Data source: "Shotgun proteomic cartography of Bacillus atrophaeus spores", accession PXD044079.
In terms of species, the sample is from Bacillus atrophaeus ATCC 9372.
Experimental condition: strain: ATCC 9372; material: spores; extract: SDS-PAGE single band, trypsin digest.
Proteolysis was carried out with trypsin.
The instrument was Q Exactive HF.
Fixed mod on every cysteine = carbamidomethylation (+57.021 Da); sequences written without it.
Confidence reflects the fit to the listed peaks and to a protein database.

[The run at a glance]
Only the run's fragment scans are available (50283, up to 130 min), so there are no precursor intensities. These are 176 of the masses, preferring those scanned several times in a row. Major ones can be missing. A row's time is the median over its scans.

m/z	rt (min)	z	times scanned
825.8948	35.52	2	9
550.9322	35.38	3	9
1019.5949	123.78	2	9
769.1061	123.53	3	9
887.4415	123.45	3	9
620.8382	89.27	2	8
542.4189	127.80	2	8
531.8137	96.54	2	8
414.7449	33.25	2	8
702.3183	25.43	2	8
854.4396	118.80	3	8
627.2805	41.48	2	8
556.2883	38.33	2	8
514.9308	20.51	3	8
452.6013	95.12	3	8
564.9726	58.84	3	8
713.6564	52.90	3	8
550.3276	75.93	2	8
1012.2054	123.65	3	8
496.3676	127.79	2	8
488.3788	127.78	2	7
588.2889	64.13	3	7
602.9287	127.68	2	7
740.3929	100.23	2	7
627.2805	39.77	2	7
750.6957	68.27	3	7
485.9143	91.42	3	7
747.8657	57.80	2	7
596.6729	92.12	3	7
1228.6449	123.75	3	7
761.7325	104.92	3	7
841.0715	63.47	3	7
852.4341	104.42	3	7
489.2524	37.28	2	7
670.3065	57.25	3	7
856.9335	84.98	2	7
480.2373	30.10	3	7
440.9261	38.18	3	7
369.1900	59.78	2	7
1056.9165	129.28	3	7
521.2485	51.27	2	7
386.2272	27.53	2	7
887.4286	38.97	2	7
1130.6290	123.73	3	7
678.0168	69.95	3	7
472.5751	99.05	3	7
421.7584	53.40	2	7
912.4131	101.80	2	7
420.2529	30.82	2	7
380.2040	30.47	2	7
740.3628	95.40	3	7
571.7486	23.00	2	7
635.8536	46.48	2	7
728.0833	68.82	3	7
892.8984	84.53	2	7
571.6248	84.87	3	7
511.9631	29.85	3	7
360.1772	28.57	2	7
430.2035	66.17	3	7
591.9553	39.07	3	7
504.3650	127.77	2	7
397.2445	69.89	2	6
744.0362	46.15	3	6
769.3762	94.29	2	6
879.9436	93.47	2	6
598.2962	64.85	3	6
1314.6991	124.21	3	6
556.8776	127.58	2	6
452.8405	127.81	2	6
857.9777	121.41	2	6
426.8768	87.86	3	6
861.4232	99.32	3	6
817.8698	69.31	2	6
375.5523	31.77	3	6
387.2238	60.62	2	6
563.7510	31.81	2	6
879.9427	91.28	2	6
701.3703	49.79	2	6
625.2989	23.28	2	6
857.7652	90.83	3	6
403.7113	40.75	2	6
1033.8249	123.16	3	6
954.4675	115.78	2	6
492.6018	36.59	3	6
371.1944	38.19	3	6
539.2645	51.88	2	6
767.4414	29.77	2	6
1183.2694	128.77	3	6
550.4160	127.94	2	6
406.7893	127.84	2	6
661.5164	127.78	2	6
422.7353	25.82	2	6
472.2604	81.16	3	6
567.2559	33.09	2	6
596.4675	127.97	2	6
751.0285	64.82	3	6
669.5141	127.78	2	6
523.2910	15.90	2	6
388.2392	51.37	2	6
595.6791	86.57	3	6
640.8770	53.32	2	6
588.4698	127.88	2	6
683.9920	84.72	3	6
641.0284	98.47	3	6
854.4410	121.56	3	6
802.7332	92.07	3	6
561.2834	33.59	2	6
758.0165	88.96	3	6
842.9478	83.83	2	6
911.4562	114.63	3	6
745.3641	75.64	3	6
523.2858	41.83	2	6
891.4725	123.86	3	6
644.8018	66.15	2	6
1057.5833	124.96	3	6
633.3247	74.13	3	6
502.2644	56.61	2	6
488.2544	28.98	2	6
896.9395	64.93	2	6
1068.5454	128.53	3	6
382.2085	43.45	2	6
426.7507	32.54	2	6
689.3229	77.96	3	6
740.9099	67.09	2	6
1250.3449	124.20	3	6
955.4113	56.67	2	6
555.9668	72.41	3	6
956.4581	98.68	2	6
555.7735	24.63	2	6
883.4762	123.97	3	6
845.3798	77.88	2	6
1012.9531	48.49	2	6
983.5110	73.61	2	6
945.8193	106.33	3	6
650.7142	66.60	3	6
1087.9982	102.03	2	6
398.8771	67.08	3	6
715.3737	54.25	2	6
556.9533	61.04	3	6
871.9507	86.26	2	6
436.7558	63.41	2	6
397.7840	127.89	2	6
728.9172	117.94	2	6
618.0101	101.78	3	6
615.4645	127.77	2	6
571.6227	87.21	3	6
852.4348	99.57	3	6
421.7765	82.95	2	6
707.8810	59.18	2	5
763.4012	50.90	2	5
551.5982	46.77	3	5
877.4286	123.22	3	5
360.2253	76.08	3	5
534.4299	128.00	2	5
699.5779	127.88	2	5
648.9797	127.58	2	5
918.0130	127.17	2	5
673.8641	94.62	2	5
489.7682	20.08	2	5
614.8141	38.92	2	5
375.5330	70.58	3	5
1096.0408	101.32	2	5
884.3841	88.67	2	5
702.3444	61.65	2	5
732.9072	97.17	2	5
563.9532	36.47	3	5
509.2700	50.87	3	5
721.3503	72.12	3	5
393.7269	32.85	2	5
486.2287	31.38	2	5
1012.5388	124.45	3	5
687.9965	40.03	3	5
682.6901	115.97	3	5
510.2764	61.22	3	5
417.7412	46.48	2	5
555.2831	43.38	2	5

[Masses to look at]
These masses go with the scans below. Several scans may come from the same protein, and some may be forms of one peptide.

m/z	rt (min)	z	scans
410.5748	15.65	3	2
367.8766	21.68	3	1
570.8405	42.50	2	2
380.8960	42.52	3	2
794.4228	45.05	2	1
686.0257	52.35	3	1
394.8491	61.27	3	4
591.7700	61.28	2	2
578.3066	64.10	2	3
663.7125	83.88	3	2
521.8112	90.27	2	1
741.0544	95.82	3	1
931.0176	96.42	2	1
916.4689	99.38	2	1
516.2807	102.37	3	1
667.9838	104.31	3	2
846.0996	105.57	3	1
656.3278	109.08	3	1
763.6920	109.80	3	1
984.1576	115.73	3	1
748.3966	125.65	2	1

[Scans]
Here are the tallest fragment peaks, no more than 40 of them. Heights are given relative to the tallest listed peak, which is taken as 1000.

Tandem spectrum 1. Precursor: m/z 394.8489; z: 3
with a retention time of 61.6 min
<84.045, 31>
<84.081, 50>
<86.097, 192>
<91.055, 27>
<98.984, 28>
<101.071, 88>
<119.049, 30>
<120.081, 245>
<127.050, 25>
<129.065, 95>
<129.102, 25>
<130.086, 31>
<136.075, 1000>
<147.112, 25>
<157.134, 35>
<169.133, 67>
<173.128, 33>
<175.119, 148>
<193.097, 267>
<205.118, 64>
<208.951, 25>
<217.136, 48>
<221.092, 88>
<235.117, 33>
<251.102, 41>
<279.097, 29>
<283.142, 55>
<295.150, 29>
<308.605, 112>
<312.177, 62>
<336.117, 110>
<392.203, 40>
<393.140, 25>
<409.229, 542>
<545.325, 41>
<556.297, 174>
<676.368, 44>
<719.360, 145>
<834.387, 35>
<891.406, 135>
Sequence: AGYGDYFPHR [0.99]
Protein: Xaa-Pro dipeptidase (BATR1942_04690, A0ABM5LVU1)
Peak assignments:
101.071 → a2
120.081 → imm(F)
129.065 → b2
136.075 → imm(Y)
175.119 → y1
193.097 → internal-GY-28
205.118 → y3^2
221.092 → internal-GY
235.117 → internal-PH
251.102 → internal-DY-28
279.097 → internal-DY
295.150 → y2-17
312.177 → y2
336.117 → internal-YGD
392.203 → y3-17
393.140 → internal-GYGD
409.229 → y3
556.297 → y4
719.360 → y5
834.387 → y6
891.406 → y7

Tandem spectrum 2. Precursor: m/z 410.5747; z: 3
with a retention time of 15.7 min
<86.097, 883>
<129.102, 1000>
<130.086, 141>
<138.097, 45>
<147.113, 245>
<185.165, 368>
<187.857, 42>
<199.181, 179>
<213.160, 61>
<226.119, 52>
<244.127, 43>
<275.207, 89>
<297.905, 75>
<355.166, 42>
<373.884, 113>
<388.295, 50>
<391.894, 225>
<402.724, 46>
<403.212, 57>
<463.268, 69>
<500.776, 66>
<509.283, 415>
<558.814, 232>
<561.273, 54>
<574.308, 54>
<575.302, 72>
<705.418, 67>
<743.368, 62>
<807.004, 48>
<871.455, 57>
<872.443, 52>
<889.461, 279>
Sequence: LVKDQEEIKK [0.99]
Protein: Xaa-Pro dipeptidase (BATR1942_04690, A0ABM5LVU1)
Peak assignments:
86.097 → imm(L/I)
129.102 → y1-18
130.086 → y1-17
147.113 → y1
185.165 → a2
213.160 → b2
244.127 → internal-KD
275.207 → y2
388.295 → y3
500.776 → y8-17^2
509.283 → y8^2
558.814 → y9^2
871.455 → y7-18
872.443 → y7-17
889.461 → y7

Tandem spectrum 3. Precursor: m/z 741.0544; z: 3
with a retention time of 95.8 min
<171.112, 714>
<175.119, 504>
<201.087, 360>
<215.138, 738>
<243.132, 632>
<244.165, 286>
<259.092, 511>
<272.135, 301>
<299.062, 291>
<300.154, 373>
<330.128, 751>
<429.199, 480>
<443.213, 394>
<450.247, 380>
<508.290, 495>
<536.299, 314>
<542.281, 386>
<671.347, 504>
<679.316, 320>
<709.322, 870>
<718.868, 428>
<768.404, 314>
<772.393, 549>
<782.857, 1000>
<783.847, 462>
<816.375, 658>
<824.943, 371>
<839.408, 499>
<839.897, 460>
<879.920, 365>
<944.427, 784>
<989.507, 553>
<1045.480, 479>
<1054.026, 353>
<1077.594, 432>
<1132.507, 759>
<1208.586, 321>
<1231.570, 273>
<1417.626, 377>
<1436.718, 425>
Sequence: IEDDVLVTEEGATALTRYPK via the M+1 peak [0.90]
Protein: Xaa-Pro dipeptidase (BATR1942_04690, A0ABM5LVU1)
Peak assignments:
215.138 → a2
243.132 → b2
244.165 → y2
330.128 → internal-DDV
443.213 → internal-DDVL
718.868 → y13^2
768.404 → y14^2
824.943 → y15^2
989.507 → y18^2
1054.026 → y19^2
1077.594 → y10
1436.718 → y13

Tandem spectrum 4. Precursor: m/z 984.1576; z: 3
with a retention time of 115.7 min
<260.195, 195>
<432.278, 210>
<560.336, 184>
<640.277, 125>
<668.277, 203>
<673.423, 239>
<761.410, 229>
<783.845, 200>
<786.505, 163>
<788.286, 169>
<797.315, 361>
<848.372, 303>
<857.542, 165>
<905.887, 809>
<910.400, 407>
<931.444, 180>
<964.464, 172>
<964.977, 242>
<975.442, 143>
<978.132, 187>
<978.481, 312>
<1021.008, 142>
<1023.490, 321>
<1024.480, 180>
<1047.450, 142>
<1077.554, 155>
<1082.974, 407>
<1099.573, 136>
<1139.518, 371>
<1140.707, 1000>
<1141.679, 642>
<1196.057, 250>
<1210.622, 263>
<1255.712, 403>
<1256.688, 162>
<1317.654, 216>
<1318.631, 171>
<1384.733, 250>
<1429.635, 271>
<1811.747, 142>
Sequence: SAGWEHEIIGYADHEDPWALIQTALK [0.90]
Protein: Xaa-Pro dipeptidase (BATR1942_04690, A0ABM5LVU1)
Peak assignments:
260.195 → y2
432.278 → y4
560.336 → y5
668.277 → b6
673.423 → y6
761.410 → y13^2
783.845 → b14^2
786.505 → y7
797.315 → b7
848.372 → b15^2
857.542 → y8
905.887 → b16^2
910.400 → b8
964.464 → y17^2
978.132 → precursor-18^3
978.481 → precursor-17^3
1021.008 → y18^2
1023.490 → b9
1047.450 → b18^2
1077.554 → y19^2
1082.974 → b19^2
1139.518 → b20^2
1196.057 → b21^2
1210.622 → y21^2
1255.712 → y11
1384.733 → y12
1429.635 → b13

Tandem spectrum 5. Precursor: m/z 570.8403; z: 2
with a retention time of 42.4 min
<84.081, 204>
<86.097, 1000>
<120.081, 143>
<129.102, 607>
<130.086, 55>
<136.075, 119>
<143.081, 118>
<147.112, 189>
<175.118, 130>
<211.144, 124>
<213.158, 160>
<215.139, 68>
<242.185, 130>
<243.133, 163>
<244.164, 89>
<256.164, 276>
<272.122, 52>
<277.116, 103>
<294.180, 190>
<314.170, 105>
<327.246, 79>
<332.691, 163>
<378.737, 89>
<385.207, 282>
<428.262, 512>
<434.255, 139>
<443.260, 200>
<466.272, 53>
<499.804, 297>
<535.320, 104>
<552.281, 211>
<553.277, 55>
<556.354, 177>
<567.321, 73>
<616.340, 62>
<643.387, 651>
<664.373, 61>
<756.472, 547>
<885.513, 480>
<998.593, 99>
Sequence: AAIELSKPGVR [0.99]
Protein: Xaa-Pro dipeptidase (BATR1942_04690, A0ABM5LVU1)
Peak assignments:
84.081 → imm(K-17)
86.097 → imm(L/I)
143.081 → b2
175.118 → y1
215.139 → internal-IE-28
243.133 → internal-IE
256.164 → b3
314.170 → internal-AIE
378.737 → y7^2
385.207 → b4
428.262 → y4
434.255 → b9^2
443.260 → y8^2
499.804 → y9^2
535.320 → y10^2
556.354 → y5
643.387 → y6
756.472 → y7
885.513 → y8
998.593 → y9

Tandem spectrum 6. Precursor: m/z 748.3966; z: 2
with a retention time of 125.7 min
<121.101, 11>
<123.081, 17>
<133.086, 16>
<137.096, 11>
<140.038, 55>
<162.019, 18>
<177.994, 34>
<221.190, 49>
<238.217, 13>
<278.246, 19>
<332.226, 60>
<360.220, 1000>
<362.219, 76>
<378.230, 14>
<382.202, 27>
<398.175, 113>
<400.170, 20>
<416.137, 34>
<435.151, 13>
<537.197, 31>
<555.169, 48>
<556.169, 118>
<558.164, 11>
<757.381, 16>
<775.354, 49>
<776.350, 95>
Sequence: SEDSISRMLKTTK [0.35]
Protein: Plipastatin synthetase (BATR1942_07205, A0ABM5LXI5), if the peptide is right
Peak assignments:
775.354 → b7

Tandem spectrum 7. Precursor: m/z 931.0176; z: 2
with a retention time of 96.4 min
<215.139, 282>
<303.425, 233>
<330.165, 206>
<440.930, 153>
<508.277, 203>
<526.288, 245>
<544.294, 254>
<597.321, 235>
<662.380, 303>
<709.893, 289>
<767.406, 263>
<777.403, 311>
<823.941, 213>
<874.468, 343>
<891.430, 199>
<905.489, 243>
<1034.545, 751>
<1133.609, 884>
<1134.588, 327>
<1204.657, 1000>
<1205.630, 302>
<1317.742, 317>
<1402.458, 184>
Sequence: ITIDTLAVEKDSISLSR [0.99]
Protein: Xaa-Pro dipeptidase (BATR1942_04690, A0ABM5LVU1)
Peak assignments:
215.139 → b2
330.165 → internal-TID
526.288 → b5-18
544.294 → b5
662.380 → y6
709.893 → y13^2
767.406 → y14^2
777.403 → y7
823.941 → y15^2
874.468 → y16^2
905.489 → y8
1034.545 → y9
1133.609 → y10
1204.657 → y11
1317.742 → y12

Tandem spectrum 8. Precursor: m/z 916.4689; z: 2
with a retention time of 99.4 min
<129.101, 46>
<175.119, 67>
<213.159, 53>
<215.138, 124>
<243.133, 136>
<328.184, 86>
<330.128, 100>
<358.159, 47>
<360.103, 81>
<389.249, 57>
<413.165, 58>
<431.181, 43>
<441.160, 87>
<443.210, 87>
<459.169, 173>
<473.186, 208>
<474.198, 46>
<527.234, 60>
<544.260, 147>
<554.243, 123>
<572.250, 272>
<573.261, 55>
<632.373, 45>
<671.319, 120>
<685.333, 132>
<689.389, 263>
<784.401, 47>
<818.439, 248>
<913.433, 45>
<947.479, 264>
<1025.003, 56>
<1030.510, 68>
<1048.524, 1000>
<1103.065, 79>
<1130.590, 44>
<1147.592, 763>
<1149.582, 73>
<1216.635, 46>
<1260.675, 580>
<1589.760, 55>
Sequence: IEDDVLVTEEGATALTR [0.99]
Protein: Xaa-Pro dipeptidase (BATR1942_04690, A0ABM5LVU1)
Peak assignments:
175.119 → y1
213.159 → internal-VL
215.138 → a2
243.133 → b2
328.184 → internal-DVL
330.128 → internal-DDV
358.159 → b3
360.103 → internal-EDD
389.249 → y3
443.210 → internal-DDVL
459.169 → internal-EDDV
473.186 → b4
544.260 → a5
554.243 → b5-18
572.250 → b5
632.373 → y6
685.333 → b6
689.389 → y7
784.401 → b7
818.439 → y8
947.479 → y9
1030.510 → y10-18
1048.524 → y10
1147.592 → y11
1260.675 → y12

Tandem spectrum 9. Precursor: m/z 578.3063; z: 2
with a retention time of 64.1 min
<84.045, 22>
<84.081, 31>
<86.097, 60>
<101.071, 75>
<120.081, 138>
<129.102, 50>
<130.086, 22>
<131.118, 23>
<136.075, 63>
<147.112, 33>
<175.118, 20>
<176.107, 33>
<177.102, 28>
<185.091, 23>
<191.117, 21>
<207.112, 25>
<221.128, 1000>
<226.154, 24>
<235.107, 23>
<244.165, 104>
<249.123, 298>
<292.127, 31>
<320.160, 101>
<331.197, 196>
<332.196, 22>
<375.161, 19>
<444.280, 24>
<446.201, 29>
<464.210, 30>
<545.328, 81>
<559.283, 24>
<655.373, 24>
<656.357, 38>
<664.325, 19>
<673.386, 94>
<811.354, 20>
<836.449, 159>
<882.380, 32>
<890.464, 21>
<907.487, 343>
Sequence: TFAYQTISPK [0.99]
Protein: Xaa-Pro dipeptidase (BATR1942_04690, A0ABM5LVU1)
Peak assignments:
84.045 → imm(Q-17)
84.081 → imm(K-17)
86.097 → imm(L/I)
101.071 → imm(Q)
120.081 → imm(F)
129.102 → y1-18
130.086 → y1-17
136.075 → imm(Y)
147.112 → y1
185.091 → internal-SP
207.112 → internal-AY-28
221.128 → a2
226.154 → y2-18
235.107 → internal-AY
244.165 → y2
249.123 → b2
292.127 → internal-YQ
320.160 → b3
331.197 → y3
444.280 → y4
464.210 → internal-AYQT
545.328 → y5
655.373 → y6-18
656.357 → y6-17
673.386 → y6
836.449 → y7
890.464 → y8-17
907.487 → y8

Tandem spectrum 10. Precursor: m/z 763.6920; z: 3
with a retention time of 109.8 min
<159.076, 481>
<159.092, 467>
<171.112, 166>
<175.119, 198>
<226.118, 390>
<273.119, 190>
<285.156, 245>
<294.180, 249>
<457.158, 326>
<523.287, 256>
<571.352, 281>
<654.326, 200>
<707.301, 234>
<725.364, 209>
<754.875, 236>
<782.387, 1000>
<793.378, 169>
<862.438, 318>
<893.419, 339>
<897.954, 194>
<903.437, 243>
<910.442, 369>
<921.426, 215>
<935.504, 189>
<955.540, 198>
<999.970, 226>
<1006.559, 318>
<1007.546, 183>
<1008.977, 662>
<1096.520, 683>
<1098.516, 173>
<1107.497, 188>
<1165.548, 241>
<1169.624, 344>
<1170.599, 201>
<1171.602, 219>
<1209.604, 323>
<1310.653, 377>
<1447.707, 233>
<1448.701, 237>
Sequence: SANPDEDIHTLWQGAMTQFK [0.99]
Protein: Hydrolase (BATR1942_15815, A0ABM5M208)
Peak assignments:
159.076 → b2
159.092 → imm(W)
273.119 → b3
294.180 → y2
457.158 → internal-PDED
523.287 → y4
654.326 → y5
707.301 → internal-PDEDIH
725.364 → y6
782.387 → y7
893.419 → y8-17
910.442 → y8
999.970 → y17-18^2
1008.977 → y17^2
1096.520 → y9
1209.604 → y10
1310.653 → y11
1447.707 → y12
1448.701 → y12+i

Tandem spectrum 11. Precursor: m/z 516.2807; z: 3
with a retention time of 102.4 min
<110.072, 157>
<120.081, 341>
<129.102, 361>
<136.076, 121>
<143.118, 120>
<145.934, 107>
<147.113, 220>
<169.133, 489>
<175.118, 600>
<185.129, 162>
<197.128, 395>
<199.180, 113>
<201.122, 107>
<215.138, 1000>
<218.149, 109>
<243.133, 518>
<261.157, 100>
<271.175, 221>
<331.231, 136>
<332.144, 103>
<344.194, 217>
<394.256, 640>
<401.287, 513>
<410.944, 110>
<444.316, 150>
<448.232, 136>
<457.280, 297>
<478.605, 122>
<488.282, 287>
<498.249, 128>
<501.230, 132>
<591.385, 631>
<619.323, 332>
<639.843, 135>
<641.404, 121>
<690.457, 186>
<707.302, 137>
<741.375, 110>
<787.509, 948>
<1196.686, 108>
Sequence: unassigned

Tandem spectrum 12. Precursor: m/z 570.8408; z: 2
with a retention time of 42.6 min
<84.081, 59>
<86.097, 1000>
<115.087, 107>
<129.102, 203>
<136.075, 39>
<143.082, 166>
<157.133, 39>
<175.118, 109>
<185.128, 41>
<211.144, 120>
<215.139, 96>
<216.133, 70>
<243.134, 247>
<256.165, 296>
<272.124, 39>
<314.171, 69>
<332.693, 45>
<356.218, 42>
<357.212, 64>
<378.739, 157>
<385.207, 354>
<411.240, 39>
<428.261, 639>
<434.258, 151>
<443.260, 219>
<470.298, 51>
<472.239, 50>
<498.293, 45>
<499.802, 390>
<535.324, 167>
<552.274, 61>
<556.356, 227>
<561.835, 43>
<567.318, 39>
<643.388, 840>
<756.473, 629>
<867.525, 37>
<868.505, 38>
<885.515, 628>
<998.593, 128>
The same precursor as scan 5 and at about the same time. Recurring here: scan 5's y6, y7, y7^2, y8, y8^2, y9, y9^2 and y10^2.
Sequence: AAIELSKPGVR [0.99]
Protein: Xaa-Pro dipeptidase (BATR1942_04690, A0ABM5LVU1)
Peak assignments:
84.081 → imm(K-17)
86.097 → imm(L/I)
115.087 → a2
143.082 → b2
157.133 → internal-AI-28
175.118 → y1
185.128 → internal-AI
215.139 → internal-IE-28
216.133 → internal-SK
243.134 → internal-IE
256.165 → b3
314.171 → internal-AIE
356.218 → internal-IEL
357.212 → b7^2
378.739 → y7^2
385.207 → b4
411.240 → y4-17
428.261 → y4
443.260 → y8^2
470.298 → a5
498.293 → b5
499.802 → y9^2
535.324 → y10^2
556.356 → y5
561.835 → precursor-18^2
567.318 → b6-18
643.388 → y6
756.473 → y7
885.515 → y8
998.593 → y9

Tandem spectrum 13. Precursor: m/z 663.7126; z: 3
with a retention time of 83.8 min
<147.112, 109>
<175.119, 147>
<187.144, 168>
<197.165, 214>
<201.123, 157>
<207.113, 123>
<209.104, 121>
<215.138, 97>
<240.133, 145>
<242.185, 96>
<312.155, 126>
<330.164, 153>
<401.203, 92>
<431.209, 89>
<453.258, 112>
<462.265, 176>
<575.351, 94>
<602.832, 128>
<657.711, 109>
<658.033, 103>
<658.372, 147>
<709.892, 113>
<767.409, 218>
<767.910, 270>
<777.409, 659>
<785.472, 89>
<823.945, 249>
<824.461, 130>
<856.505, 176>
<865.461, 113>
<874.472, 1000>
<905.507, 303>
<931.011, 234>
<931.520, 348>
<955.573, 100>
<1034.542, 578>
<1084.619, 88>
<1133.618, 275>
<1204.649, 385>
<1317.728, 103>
Compared with scan 7, this peptide measures about 128.10 Da heavier. The peaks in common include scan 7's y9, y10, y11, y12, y13^2, y14^2, y15^2 and y16^2.
Sequence: KITIDTLAVEKDSISLSR [0.99]
Protein: Xaa-Pro dipeptidase (BATR1942_04690, A0ABM5LVU1)
Peak assignments:
175.119 → y1
187.144 → internal-IT-28
201.123 → internal-SI
215.138 → internal-IT
242.185 → b2
312.155 → internal-TID-18
330.164 → internal-TID
401.203 → internal-DTLA
431.209 → internal-TIDT
453.258 → y8^2
462.265 → y4
575.351 → y5
602.832 → y11^2
657.711 → precursor-18^3
658.033 → precursor-17^3
658.372 → precursor-17^3+i
709.892 → y13^2
767.409 → y14^2
767.910 → y14^2+i
777.409 → y7
785.472 → b7
823.945 → y15^2
856.505 → b8
865.461 → y16-18^2
874.472 → y16^2
905.507 → y8
931.011 → y17^2
931.520 → y17^2+i
955.573 → b9
1034.542 → y9
1084.619 → b10
1133.618 → y10
1204.649 → y11
1317.728 → y12

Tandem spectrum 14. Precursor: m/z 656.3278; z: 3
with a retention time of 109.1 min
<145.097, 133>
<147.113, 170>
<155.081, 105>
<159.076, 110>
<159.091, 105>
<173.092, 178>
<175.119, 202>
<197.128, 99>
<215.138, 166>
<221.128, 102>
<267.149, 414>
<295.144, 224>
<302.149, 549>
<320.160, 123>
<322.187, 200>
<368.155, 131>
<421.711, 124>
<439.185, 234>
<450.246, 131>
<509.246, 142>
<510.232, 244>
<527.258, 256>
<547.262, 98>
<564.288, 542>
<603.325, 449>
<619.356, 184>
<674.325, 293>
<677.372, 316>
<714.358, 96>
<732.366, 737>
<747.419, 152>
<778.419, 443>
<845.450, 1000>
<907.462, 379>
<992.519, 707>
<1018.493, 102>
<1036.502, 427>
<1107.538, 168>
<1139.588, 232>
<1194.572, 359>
Sequence: QAAGGAAFVSAEETLNQFR [0.99]
Protein: Xaa-Pro dipeptidase (BATR1942_04690, A0ABM5LVU1)
Peak assignments:
159.076 → internal-SA
175.119 → y1
197.128 → internal-TL-18
215.138 → internal-TL
322.187 → y2
368.155 → b5-17
450.246 → y3
509.246 → b7-18
510.232 → b7-17
527.258 → b7
547.262 → y4-17
564.288 → y4
674.325 → b8
677.372 → y5
778.419 → y6
907.462 → y7
1018.493 → y8-18
1036.502 → y8
1107.538 → y9
1194.572 → y10

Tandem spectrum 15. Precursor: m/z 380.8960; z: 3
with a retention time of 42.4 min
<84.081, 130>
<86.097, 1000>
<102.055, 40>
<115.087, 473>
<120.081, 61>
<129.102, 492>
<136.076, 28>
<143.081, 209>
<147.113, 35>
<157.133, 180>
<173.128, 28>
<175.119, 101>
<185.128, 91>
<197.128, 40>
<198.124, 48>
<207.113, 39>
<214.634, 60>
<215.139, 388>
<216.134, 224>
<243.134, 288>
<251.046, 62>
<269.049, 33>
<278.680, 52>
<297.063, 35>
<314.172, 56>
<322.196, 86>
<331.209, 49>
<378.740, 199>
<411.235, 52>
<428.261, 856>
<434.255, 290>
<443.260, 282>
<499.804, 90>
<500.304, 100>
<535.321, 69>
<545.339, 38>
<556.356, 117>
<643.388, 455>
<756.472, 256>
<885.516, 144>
Same neutral mass as scan 5, at another charge and at about the same time. Shared peaks include scan 5's y5, y6, y7, y7^2, y8, y8^2, y9^2 and y10^2.
Sequence: AAIELSKPGVR [0.99]
Protein: Xaa-Pro dipeptidase (BATR1942_04690, A0ABM5LVU1)
Peak assignments:
84.081 → imm(K-17)
86.097 → imm(L/I)
102.055 → imm(E)
115.087 → a2
143.081 → b2
157.133 → internal-AI-28
175.119 → y1
185.128 → internal-AI
198.124 → internal-SK-18
214.634 → y4^2
215.139 → internal-IE-28
216.134 → internal-SK
243.134 → internal-IE
278.680 → y5^2
314.172 → internal-AIE
322.196 → y6^2
331.209 → y3
378.740 → y7^2
411.235 → y4-17
428.261 → y4
434.255 → b9^2
443.260 → y8^2
499.804 → y9^2
500.304 → y9^2+i
535.321 → y10^2
556.356 → y5
643.388 → y6
756.472 → y7
885.516 → y8

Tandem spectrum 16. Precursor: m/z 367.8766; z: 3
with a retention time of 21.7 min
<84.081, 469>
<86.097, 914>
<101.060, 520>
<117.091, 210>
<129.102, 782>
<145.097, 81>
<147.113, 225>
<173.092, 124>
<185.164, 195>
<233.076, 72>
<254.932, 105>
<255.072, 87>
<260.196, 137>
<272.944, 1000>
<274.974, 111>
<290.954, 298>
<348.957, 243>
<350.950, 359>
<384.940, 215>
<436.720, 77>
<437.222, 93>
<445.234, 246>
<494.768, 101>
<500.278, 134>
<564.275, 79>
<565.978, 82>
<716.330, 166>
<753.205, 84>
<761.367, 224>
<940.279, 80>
Against scan 2, the neutral mass is about 128.09 Da lighter. Shared peaks include that scan's y1. Moved by the same mass, divided by the ion's charge: scan 2's y3 to 260.196 (y2 here), y7 to 761.367 (y6 here), y8^2 to 445.234 (y7^2 here), y9^2 to 494.768 (y8^2 here).
Sequence: LVKDQEEIK [0.99]
Protein: Xaa-Pro dipeptidase (BATR1942_04690, A0ABM5LVU1)
Peak assignments:
84.081 → imm(K-17)
86.097 → imm(L/I)
129.102 → y1-18
147.113 → y1
185.164 → a2
260.196 → y2
436.720 → y7-17^2
445.234 → y7^2
494.768 → y8^2
761.367 → y6

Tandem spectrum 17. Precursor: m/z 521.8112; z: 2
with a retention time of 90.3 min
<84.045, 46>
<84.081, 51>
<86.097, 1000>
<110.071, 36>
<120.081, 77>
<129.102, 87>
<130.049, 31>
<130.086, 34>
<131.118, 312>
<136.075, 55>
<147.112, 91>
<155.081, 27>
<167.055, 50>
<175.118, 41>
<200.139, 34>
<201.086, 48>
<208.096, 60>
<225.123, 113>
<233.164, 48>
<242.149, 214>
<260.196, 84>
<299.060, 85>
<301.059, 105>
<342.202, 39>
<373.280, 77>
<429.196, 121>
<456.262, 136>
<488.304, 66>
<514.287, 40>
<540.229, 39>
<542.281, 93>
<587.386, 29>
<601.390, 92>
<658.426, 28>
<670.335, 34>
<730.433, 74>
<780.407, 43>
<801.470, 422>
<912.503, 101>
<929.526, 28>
Sequence: LQAELDILK [0.99]
Protein: Hydrolase (BATR1942_15815, A0ABM5M208)
Peak assignments:
84.045 → imm(E-18)
84.081 → imm(K-17)
86.097 → imm(L/I)
129.102 → y1-18
130.086 → y1-17
147.112 → y1
201.086 → internal-AE
225.123 → b2-17
242.149 → b2
260.196 → y2
342.202 → internal-LDI
373.280 → y3
429.196 → internal-AELD
456.262 → y8-18^2
488.304 → y4
601.390 → y5
670.335 → b6
730.433 → y6
801.470 → y7
912.503 → y8-17
929.526 → y8

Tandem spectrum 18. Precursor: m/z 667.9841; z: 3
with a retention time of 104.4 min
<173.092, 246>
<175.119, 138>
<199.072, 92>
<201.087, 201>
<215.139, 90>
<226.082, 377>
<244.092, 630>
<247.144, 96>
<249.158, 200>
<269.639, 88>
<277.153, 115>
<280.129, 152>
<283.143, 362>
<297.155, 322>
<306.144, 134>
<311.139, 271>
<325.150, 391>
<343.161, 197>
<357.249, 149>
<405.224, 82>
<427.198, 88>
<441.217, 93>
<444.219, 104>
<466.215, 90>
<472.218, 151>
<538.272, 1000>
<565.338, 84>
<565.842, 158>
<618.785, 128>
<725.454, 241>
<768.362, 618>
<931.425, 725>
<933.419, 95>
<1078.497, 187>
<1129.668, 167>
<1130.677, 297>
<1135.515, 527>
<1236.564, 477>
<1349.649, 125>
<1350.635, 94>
Sequence: ENVFYLTGFYTEPHER [0.99]
Protein: Xaa-Pro dipeptidase (BATR1942_04690, A0ABM5LVU1)
Peak assignments:
175.119 → y1
215.139 → internal-LT
226.082 → b2-18
244.092 → b2
247.144 → internal-VF
249.158 → internal-YL-28
269.639 → y4^2
277.153 → internal-YL
283.143 → internal-FY-28
306.144 → internal-TGF
311.139 → internal-FY
325.150 → b3-18
343.161 → b3
441.217 → y3
466.215 → y7^2
472.218 → b4-18
538.272 → y4
618.785 → y10^2
768.362 → y6
931.425 → y7
1078.497 → y8
1135.515 → y9
1236.564 → y10
1349.649 → y11

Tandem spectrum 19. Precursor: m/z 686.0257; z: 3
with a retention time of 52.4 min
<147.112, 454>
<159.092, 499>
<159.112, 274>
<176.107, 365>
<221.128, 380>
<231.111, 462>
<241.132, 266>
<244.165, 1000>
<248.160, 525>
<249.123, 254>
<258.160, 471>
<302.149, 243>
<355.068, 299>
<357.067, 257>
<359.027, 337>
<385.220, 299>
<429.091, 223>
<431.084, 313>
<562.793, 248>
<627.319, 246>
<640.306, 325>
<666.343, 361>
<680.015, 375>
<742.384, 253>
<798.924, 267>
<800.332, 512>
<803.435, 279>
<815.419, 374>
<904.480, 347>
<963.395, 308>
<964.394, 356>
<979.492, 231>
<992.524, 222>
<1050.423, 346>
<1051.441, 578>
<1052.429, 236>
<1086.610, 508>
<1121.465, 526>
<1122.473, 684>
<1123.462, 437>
Sequence: VSSWLKQEGHTSAFIHTK [0.90]
Protein: Xaa-Pro dipeptidase (BATR1942_04690, A0ABM5LVU1)
Peak assignments:
147.112 → y1
159.092 → imm(W)
159.112 → a2
248.160 → y2
385.220 → y3
627.319 → b11^2
680.015 → precursor-18^3
742.384 → y13^2
798.924 → y14^2
803.435 → y7
904.480 → y8
Apparently also in the isolation window: FTASYCQYSSR/2 at m/z 685.30, with b2 249.123, y5 640.306, y6 800.332, y7 963.395, y8 1050.423, y9 1121.465

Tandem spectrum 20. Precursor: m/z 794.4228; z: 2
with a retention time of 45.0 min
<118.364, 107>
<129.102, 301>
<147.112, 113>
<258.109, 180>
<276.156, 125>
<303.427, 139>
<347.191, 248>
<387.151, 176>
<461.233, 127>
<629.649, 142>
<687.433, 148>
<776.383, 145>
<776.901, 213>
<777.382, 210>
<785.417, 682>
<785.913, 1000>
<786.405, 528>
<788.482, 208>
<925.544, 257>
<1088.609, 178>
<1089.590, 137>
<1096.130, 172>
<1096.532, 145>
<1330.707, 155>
Sequence: QEEIYHTVLKAEK [0.99]
Protein: Xaa-Pro dipeptidase (BATR1942_04690, A0ABM5LVU1)
Peak assignments:
129.102 → y1-18
147.112 → y1
258.109 → b2
276.156 → y2
347.191 → y3
387.151 → b3
687.433 → y6
785.417 → precursor-18^2
785.913 → precursor-17^2
788.482 → y7
925.544 → y8
1088.609 → y9
1096.532 → b9-17

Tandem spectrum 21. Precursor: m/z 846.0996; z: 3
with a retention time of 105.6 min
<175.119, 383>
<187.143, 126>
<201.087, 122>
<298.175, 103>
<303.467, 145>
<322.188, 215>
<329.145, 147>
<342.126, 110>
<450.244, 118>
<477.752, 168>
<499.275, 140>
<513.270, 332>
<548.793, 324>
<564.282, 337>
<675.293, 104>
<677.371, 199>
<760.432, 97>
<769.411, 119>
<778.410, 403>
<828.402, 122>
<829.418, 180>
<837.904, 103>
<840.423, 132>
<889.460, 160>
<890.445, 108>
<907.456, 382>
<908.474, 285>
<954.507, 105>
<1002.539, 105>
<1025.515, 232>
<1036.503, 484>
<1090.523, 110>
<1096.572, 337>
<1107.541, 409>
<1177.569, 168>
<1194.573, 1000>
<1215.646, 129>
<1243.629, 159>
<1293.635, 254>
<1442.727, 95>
Against scan 14, the neutral mass is about 569.32 Da heavier. Recurring here: scan 14's y3, y4, y5, y6, y7, y8, y9 and y10. Shifted by that mass: that scan's b7 to 1096.572 (b12 here), b8 to 1243.629 (b13 here).
Sequence: AEQLKQAAGGAAFVSAEETLNQFR [0.99]
Protein: Xaa-Pro dipeptidase (BATR1942_04690, A0ABM5LVU1)
Peak assignments:
175.119 → y1
201.087 → b2
322.188 → y2
329.145 → b3
450.244 → y3
477.752 → b10^2
513.270 → b11^2
548.793 → b12^2
564.282 → y4
677.371 → y5
769.411 → b7
778.410 → y6
840.423 → precursor-17^3
889.460 → y7-18
890.445 → y7-17
907.456 → y7
954.507 → b10
1036.503 → y8
1090.523 → y9-17
1096.572 → b12
1107.541 → y9
1194.573 → y10
1215.646 → a13
1243.629 → b13
1293.635 → y11

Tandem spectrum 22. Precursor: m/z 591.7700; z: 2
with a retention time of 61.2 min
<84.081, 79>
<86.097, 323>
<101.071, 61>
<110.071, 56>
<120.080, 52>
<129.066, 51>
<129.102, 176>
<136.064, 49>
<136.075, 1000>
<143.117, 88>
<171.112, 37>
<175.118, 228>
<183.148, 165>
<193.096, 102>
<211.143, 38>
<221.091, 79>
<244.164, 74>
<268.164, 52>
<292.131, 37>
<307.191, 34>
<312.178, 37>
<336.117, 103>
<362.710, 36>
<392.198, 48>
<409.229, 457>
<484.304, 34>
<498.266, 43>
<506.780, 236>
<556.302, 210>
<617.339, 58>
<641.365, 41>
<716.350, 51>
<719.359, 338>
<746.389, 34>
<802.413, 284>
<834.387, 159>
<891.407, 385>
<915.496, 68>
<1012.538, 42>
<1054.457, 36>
Same neutral mass as scan 1, in a different charge state and at about the same time. The peaks in common include scan 1's b2, y1, y2, y3, y4, y5, y6 and y7.
Sequence: AGYGDYFPHR [0.99]
Protein: Xaa-Pro dipeptidase (BATR1942_04690, A0ABM5LVU1)
Peak assignments:
101.071 → a2
110.071 → imm(H)
120.080 → imm(F)
129.066 → b2
136.075 → imm(Y)
175.118 → y1
193.096 → internal-GY-28
221.091 → internal-GY
292.131 → b3
312.178 → y2
336.117 → internal-YGD
392.198 → y3-17
409.229 → y3
556.302 → y4
719.359 → y5
834.387 → y6
891.407 → y7

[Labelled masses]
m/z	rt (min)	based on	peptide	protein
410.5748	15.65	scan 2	LVKDQEEIKK	Xaa-Pro dipeptidase (A0ABM5LVU1)
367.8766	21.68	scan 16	LVKDQEEIK	Xaa-Pro dipeptidase (A0ABM5LVU1)
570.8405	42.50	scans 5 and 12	AAIELSKPGVR	Xaa-Pro dipeptidase (A0ABM5LVU1)
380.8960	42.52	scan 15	AAIELSKPGVR	Xaa-Pro dipeptidase (A0ABM5LVU1)
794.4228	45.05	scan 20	QEEIYHTVLKAEK	Xaa-Pro dipeptidase (A0ABM5LVU1)
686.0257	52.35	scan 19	VSSWLKQEGHTSAFIHTK	Xaa-Pro dipeptidase (A0ABM5LVU1)
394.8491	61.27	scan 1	AGYGDYFPHR	Xaa-Pro dipeptidase (A0ABM5LVU1)
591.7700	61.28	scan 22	AGYGDYFPHR	Xaa-Pro dipeptidase (A0ABM5LVU1)
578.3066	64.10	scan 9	TFAYQTISPK	Xaa-Pro dipeptidase (A0ABM5LVU1)
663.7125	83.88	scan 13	KITIDTLAVEKDSISLSR	Xaa-Pro dipeptidase (A0ABM5LVU1)
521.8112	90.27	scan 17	LQAELDILK	Hydrolase (A0ABM5M208)
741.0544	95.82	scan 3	IEDDVLVTEEGATALTRYPK via the M+1 peak	Xaa-Pro dipeptidase (A0ABM5LVU1)
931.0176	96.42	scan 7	ITIDTLAVEKDSISLSR	Xaa-Pro dipeptidase (A0ABM5LVU1)
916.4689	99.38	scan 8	IEDDVLVTEEGATALTR	Xaa-Pro dipeptidase (A0ABM5LVU1)
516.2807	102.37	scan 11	unknown	-
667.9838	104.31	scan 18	ENVFYLTGFYTEPHER	Xaa-Pro dipeptidase (A0ABM5LVU1)
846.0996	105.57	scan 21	AEQLKQAAGGAAFVSAEETLNQFR	Xaa-Pro dipeptidase (A0ABM5LVU1)
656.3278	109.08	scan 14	QAAGGAAFVSAEETLNQFR	Xaa-Pro dipeptidase (A0ABM5LVU1)
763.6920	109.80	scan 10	SANPDEDIHTLWQGAMTQFK	Hydrolase (A0ABM5M208)
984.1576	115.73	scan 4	SAGWEHEIIGYADHEDPWALIQTALK	Xaa-Pro dipeptidase (A0ABM5LVU1)
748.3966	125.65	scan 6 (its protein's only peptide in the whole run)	SEDSISRMLKTTK (only a guess)	Plipastatin synthetase (A0ABM5LXI5), if the peptide is right (rests on one peptide)

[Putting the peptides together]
- Scans 1, 2, 3, 4, 5, 7, 8, 9, 12, 13, 14, 15, 16, 18, 19, 20, 21 and 22: 15 peptides of Xaa-Pro dipeptidase (BATR1942_04690, A0ABM5LVU1). These scans cover residues 7-40, 66-91, 94-145, 237-270, 285-294 and 339-358 of its 364 residues.
- Scans 10 and 17: 2 peptides of Hydrolase (BATR1942_15815, A0ABM5M208). These scans cover residues 117-145 of its 285 residues.